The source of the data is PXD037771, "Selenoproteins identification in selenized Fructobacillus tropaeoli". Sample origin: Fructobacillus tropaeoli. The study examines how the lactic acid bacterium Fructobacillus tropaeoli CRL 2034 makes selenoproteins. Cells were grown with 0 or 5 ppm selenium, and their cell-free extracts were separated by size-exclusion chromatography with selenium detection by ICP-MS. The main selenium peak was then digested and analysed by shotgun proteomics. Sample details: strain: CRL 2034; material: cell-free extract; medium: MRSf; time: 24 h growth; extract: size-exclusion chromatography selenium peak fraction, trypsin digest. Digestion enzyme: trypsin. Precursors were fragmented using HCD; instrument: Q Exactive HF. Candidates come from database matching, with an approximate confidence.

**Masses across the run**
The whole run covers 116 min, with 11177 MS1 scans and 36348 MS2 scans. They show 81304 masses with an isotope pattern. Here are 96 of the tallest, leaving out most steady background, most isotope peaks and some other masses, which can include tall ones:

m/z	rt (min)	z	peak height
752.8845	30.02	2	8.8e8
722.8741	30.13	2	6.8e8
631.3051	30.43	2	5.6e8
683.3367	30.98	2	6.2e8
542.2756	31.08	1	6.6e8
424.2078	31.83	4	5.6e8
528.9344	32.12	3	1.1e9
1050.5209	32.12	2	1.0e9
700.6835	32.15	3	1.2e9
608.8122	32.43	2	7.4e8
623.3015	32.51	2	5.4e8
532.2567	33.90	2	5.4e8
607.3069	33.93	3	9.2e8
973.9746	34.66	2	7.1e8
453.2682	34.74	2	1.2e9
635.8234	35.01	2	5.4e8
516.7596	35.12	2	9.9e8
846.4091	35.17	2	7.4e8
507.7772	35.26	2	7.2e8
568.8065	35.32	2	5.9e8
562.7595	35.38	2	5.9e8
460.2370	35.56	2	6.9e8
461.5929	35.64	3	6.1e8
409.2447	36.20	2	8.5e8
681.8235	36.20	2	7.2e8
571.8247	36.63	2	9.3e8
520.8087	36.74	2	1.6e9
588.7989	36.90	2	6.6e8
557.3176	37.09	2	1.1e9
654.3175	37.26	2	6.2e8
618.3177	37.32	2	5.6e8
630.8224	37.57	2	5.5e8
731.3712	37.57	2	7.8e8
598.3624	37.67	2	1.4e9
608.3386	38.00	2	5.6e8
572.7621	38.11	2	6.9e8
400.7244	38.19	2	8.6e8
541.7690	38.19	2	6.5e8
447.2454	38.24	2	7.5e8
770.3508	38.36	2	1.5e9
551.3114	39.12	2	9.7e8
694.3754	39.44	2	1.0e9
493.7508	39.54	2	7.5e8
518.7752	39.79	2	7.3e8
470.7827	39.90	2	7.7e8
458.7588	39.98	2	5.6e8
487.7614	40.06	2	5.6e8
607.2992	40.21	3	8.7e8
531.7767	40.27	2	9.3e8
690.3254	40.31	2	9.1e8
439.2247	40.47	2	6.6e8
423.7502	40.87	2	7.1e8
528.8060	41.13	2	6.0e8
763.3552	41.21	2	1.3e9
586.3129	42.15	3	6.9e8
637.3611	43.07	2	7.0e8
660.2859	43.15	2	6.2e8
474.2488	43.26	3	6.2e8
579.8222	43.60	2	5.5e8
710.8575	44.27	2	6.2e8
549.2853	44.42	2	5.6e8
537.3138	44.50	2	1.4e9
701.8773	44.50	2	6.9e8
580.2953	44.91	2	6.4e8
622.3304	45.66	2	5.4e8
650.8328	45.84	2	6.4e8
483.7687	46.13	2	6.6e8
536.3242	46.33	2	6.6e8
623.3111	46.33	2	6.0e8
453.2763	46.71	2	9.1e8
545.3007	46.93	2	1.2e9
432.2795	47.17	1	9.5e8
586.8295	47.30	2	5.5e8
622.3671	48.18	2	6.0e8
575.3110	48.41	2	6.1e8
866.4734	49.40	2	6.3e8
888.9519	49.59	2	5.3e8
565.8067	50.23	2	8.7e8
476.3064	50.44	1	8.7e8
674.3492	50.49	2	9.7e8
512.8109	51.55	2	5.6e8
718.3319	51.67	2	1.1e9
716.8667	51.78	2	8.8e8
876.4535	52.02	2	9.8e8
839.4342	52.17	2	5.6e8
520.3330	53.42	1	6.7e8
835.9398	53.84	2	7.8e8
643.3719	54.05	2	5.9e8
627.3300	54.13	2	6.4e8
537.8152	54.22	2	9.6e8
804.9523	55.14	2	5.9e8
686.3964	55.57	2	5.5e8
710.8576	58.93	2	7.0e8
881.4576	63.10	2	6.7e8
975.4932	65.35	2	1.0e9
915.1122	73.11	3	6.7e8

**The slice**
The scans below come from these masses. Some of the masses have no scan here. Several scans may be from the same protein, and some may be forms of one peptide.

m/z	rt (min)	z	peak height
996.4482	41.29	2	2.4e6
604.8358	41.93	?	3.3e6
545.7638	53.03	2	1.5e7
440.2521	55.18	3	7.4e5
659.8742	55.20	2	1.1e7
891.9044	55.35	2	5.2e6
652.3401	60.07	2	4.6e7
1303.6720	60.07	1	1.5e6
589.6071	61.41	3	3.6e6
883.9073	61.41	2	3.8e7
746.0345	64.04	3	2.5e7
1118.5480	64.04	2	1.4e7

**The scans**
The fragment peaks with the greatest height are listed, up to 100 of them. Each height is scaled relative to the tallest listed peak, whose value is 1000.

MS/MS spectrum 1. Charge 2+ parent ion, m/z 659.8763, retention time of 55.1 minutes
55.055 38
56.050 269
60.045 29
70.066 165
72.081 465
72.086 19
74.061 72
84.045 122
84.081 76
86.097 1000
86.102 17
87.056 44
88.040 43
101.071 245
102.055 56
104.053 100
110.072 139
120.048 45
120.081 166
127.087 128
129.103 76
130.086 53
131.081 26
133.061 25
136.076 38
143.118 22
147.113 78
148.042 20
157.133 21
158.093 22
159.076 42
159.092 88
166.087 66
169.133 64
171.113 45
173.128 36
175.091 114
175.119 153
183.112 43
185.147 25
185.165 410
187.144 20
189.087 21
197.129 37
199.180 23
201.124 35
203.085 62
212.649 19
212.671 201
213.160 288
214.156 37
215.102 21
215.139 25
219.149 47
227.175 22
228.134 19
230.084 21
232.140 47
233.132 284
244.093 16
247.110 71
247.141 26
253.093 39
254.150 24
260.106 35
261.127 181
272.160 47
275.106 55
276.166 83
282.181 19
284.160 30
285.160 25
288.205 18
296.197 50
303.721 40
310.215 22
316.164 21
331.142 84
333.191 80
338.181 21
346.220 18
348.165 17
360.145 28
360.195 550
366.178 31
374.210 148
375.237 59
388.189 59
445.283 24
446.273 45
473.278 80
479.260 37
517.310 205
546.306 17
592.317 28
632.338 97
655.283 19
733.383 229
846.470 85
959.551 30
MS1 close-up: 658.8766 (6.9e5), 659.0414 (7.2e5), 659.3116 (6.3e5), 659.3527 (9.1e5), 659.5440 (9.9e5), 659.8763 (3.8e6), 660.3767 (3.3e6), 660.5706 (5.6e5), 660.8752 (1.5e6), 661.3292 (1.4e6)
Fragment annotation: 60.05: Imm-S, 72.08: Imm-V, 74.06: Imm-T, 86.10: Imm-L/I, 88.04: Imm-D, 104.05: Imm-M, 131.08: AS-CO internal, 158.09: y1-NH3, 159.08: AS internal, 173.13: SI-CO internal, 175.12: y1, 183.11: SI-H2O internal, 185.17: a2, 187.14: LT-CO internal, 197.13: LT-H2O internal, 199.18: LL-CO internal, 201.12: SI internal, 213.16: b2, 215.14: LT internal, 227.18: LL internal, 233.13: M[+15.9949]L-CO internal, 247.11: VM[+15.9949] internal, 254.15: ASI-H2O internal, 261.13: M[+15.9949]L internal, 272.16: ASI internal, 288.21: y2, 296.20: b3-CH4SO, 360.20: b3, 374.21: M[+15.9949]LL internal, 375.24: y3, 445.28: a4, 446.27: y4, 473.28: b4, 517.31: y5, 632.34: y6, 733.38: y7, 846.47: y8, 959.55: y9
Best hit: LVM[+15.9949]LLTDAASIR 0.99
Protein: Lysine--tRNA ligase (lysS, A0ABN9YSJ0)

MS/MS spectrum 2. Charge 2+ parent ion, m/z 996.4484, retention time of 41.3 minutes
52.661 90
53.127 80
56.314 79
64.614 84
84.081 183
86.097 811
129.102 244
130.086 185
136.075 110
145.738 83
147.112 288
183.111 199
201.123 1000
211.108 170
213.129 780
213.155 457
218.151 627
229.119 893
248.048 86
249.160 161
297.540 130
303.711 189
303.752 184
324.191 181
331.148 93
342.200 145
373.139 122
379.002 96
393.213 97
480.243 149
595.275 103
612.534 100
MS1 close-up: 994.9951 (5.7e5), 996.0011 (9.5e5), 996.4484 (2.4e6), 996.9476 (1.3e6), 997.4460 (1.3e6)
Fragment annotation: no assignments
Best hit: unidentified

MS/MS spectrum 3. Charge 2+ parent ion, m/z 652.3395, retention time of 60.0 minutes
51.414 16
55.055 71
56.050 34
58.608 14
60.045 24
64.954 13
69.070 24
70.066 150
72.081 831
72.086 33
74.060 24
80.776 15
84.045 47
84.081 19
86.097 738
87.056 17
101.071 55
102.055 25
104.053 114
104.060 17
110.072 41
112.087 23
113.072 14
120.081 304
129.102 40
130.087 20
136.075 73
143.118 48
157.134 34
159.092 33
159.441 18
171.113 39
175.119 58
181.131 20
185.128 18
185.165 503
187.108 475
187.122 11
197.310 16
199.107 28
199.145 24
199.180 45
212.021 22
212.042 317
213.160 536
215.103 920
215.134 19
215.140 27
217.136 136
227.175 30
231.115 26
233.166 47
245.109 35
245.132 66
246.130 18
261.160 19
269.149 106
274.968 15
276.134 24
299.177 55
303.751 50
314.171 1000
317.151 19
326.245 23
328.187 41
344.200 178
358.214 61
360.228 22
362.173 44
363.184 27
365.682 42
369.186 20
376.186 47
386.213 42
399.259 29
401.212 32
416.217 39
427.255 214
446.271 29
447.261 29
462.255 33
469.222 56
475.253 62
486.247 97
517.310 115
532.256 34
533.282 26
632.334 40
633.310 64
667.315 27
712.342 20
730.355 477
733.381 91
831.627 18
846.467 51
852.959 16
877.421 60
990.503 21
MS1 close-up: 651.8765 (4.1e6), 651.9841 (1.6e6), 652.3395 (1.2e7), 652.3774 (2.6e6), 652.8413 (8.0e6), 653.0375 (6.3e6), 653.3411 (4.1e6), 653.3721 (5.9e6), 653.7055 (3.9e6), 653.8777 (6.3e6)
Fragment annotation: 70.07: Imm-P, 72.08: Imm-V, 74.06: Imm-T, 84.05: Imm-E-H2O, 86.10: Imm-L/I, 102.06: Imm-E, 104.05: Imm-M, 112.09: Imm-R-NH3, 120.08: Imm-F, 171.11: PT-CO internal, 185.17: VL-CO internal, 187.11: a2, 199.11: PT internal, 199.15: VV internal, 213.16: VL internal, 215.10: b2, 233.17: LF-CO internal, 245.11: y2, 261.16: LF internal, 314.17: b3, 317.15: y5(2+), 358.21: LFP internal, 360.23: VLF internal, 365.68: y6(2+), 399.26: a4, 401.21: y3, 427.26: b4, 486.25: PTMR internal, 532.26: y4, 633.31: y5, 712.34: y6-H2O, 730.36: y6, 877.42: y7, 990.50: y8
Best hit: DVVLFPTMRPE 0.99
Protein: Lysine--tRNA ligase (lysS, A0ABN9YSJ0)

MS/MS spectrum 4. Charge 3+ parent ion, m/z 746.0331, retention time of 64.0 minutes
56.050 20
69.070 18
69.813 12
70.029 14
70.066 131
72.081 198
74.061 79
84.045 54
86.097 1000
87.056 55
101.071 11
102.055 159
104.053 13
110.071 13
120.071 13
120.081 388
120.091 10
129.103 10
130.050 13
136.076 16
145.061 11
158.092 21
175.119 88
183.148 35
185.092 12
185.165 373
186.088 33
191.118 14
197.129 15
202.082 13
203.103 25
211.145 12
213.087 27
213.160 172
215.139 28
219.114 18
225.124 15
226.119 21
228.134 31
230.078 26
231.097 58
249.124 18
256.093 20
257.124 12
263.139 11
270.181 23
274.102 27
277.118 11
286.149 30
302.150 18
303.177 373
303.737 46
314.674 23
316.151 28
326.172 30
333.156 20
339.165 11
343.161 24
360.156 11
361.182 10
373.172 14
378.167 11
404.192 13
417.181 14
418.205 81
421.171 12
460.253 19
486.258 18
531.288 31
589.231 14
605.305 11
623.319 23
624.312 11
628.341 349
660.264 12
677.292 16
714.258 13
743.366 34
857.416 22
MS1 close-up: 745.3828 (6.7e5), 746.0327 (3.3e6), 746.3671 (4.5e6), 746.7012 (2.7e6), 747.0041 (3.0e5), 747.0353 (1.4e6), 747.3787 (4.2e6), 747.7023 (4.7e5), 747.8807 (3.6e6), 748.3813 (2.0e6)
Fragment annotation: 70.07: Imm-P, 72.08: Imm-V, 74.06: Imm-T, 84.05: Imm-E-H2O, 86.10: Imm-L/I, 87.06: Imm-N, 101.07: Imm-Q, 102.06: Imm-E, 120.08: Imm-F, 145.06: GS internal, 158.09: y1-NH3, 175.12: y1, 183.15: PI-CO internal, 185.09: DP-CO internal, 185.17: a2, 186.09: AN internal, 191.12: FA-CO internal, 202.08: ND-CO internal, 203.10: TE-CO internal, 211.15: PI internal, 213.09: DP internal, 213.16: b2, 219.11: FA internal, 228.13: LN internal, 230.08: ND internal, 231.10: TE internal, 249.12: FT internal, 256.09: GSE-H2O internal, 257.12: ANA internal, 270.18: b3, 274.10: GSE internal, 277.12: EF internal, 286.15: y2-NH3, 303.18: y2, 314.67: y5(2+), 326.17: DPI internal, 333.16: FAN internal, 343.16: LND internal, 360.16: FTE-H2O internal, 373.17: VGSE internal, 378.17: FTE internal, 404.19: FANA internal, 418.21: y3, 421.17: GSEF internal, 486.26: b5, 531.29: y4, 628.34: y5, 743.37: y6, 857.42: y7
Best hit: IVGSEFANAFTELNDPIDQR 0.99
Protein: Lysine--tRNA ligase (lysS, A0ABN9YSJ0)

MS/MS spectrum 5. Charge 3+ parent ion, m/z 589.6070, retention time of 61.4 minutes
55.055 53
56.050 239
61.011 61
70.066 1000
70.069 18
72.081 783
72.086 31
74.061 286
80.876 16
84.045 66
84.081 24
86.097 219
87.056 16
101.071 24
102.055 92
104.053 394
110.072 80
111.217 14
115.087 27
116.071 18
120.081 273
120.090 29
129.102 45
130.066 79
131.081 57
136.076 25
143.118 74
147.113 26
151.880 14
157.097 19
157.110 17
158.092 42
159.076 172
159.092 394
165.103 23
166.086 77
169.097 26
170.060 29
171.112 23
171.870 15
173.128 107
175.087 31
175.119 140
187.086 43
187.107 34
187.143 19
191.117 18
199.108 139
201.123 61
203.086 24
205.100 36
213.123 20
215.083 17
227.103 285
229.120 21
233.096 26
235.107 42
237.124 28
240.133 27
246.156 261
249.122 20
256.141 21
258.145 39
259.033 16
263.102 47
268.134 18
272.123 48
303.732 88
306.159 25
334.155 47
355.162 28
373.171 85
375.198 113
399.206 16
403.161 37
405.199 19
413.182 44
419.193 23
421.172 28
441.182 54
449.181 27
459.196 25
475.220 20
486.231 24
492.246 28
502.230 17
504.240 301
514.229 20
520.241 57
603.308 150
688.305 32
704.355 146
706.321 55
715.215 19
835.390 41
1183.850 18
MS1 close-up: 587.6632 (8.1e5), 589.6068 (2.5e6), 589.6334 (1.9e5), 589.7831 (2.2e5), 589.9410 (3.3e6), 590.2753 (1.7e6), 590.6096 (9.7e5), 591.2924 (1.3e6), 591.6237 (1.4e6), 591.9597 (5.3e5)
Fragment annotation: 70.07: Imm-P, 72.08: Imm-V, 74.06: a1, 84.05: Imm-E-H2O, 102.06: Imm-E, 104.05: Imm-M, 120.08: Imm-F, 129.10: GV-CO internal, 131.08: a2, 157.10: GV internal, 157.11: y1-H2O, 158.09: y1-NH3, 159.08: b2, 159.09: Imm-W, 173.13: TV-CO internal, 175.12: y1, 199.11: PE-CO internal, 201.12: TV internal, 205.10: MT-CO internal, 215.08: MT-H2O internal, 227.10: PE internal, 229.12: VE internal, 233.10: MT internal, 235.11: DF-CO internal, 240.13: b3-H2O, 246.16: y2, 258.15: b3, 263.10: DF internal, 272.12: GVD internal, 306.16: FW-CO internal, 334.16: FW internal, 355.16: b4-H2O, 373.17: b4, 375.20: y3, 413.18: WPE internal, 419.19: GVDF internal, 449.18: DFW internal, 486.23: y4-H2O, 492.25: a5, 502.23: b5-H2O, 504.24: y4, 520.24: b5, 603.31: y5, 688.31: b6-H2O, 704.36: y6, 706.32: b6, 835.39: y7
Best hit: TGVDFWPEMTVEEAR 0.99
Protein: Lysine--tRNA ligase (lysS, A0ABN9YSJ0)

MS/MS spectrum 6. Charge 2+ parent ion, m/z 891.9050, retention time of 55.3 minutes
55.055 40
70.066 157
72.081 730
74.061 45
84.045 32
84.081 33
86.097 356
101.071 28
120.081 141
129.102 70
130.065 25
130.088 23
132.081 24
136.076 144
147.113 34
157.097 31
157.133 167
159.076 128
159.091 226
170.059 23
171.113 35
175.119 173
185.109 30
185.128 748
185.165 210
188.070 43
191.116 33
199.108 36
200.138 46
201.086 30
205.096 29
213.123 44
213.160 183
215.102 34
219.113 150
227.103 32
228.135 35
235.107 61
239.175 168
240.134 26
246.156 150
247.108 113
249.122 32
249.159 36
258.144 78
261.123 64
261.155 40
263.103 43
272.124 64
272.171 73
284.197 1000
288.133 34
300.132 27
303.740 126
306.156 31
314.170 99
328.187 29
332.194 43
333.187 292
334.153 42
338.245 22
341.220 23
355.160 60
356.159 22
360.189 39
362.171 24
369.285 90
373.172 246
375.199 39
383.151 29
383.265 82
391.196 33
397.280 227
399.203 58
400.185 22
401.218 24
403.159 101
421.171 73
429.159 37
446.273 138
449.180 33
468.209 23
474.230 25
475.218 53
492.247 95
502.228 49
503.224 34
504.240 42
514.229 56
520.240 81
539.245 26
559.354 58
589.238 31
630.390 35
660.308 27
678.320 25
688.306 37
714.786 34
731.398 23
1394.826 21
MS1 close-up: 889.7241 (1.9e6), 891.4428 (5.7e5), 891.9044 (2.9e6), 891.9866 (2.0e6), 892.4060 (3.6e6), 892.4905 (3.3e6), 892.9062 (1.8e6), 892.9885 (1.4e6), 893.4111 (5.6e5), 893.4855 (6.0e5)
Against scan 5, this peptide measures about 16.00 Da heavier. Shared peaks include scan 5's b2, b3, b4, b5, y1, y2, y3 and y4.
Fragment annotation: 70.07: Imm-P, 72.08: Imm-V, 74.06: a1, 84.05: Imm-E-H2O, 120.08: Imm-F, 159.08: b2, 159.09: Imm-W, 175.12: y1, 240.13: b3-H2O, 246.16: y2, 258.14: b3, 272.12: GVD internal, 355.16: b4-H2O, 362.17: VDF internal, 373.17: b4, 375.20: y3, 449.18: DFW internal, 492.25: a5, 502.23: b5-H2O, 504.24: y4, 520.24: b5, 539.25: y9(2+), 688.31: b6-H2O
Best hit: TGVDFWPEM[+15.9949]TVEEAR 0.99
Protein: Lysine--tRNA ligase (lysS, A0ABN9YSJ0)
Probable second peptide in the scan: ALVIVDEGNQNALLSAR (2+), giving 185.13: b2, 284.20: b3, 333.19: y3, 397.28: b4, 446.27: y4, 559.35: y5, 630.39: y6

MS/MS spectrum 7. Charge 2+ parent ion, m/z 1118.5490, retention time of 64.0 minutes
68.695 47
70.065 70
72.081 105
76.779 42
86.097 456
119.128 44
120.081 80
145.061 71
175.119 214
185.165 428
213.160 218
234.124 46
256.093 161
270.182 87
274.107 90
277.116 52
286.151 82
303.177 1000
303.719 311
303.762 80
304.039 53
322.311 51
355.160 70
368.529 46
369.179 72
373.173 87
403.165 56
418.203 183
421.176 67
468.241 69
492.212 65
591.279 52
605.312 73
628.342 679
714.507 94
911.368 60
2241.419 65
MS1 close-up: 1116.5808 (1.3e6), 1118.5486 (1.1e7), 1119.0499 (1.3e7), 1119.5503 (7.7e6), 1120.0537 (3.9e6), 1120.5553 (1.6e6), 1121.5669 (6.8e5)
The same neutral mass as scan 4, at another charge and at about the same time. Shared peaks include scan 4's b2, b3, y1, y2, y3 and y5.
Fragment annotation: 70.07: Imm-P, 72.08: Imm-V, 86.10: Imm-L/I, 120.08: Imm-F, 145.06: GS internal, 175.12: y1, 185.17: a2, 213.16: b2, 270.18: b3, 277.12: EF internal, 286.15: y2-NH3, 303.18: y2, 373.17: VGSE internal, 418.20: y3, 468.24: b5-H2O, 628.34: y5
Best hit: IVGSEFANAFTELNDPIDQR 0.90
Protein: Lysine--tRNA ligase (lysS, A0ABN9YSJ0)

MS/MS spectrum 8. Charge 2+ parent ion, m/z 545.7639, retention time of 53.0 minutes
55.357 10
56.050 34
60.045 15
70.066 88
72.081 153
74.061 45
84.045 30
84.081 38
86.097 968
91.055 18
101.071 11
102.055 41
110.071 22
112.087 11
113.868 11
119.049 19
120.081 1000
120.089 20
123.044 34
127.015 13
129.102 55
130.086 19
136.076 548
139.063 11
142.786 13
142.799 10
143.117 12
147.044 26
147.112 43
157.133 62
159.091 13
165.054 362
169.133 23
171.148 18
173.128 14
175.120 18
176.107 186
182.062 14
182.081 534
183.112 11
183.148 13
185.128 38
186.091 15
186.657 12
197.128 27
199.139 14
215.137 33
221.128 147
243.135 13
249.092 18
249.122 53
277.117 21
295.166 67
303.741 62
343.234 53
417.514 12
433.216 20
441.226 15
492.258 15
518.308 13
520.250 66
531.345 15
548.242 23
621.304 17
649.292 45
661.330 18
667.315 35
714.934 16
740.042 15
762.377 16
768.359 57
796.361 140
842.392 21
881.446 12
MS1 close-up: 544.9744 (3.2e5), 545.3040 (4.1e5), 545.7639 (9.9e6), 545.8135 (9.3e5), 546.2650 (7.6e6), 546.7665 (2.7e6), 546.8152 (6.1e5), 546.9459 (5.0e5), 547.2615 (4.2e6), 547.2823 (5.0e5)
Fragment annotation: 74.06: Imm-T, 84.05: Imm-E-H2O, 86.10: Imm-L/I, 102.06: Imm-E, 112.09: Imm-R-NH3, 120.08: Imm-F, 136.08: Imm-Y, 182.08: y1, 215.14: EL-CO internal, 221.13: a2, 243.14: EL internal, 249.12: b2, 277.12: FE internal, 295.17: y2, 433.22: RFE internal, 492.26: a4, 520.25: b4, 548.24: DRFE internal, 667.32: b5, 796.36: b6, 842.39: y6
Best hit: FTDRFELY 0.90
Protein: Lysine--tRNA ligase (lysS, A0ABN9YSJ0)

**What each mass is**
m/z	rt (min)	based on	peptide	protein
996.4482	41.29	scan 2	unassigned	-
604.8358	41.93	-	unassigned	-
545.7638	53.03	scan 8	FTDRFELY	lysS
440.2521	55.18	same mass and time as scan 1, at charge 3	LVM[+15.9949]LLTDAASIR	lysS
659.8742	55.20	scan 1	LVM[+15.9949]LLTDAASIR	lysS
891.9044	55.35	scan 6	TGVDFWPEM[+15.9949]TVEEAR	lysS
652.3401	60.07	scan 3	DVVLFPTMRPE	lysS
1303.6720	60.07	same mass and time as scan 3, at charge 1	DVVLFPTMRPE	lysS
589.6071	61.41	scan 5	TGVDFWPEMTVEEAR	lysS
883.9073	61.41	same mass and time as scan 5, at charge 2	TGVDFWPEMTVEEAR	lysS
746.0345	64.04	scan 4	IVGSEFANAFTELNDPIDQR	lysS
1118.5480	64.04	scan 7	IVGSEFANAFTELNDPIDQR	lysS

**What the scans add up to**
- Scans 1, 3, 4, 5, 6, 7 and 8: 5 peptides of Lysine--tRNA ligase (lysS, A0ABN9YSJ0). These scans cover residues 329-343, 401-428 and 473-495 of its 495 residues.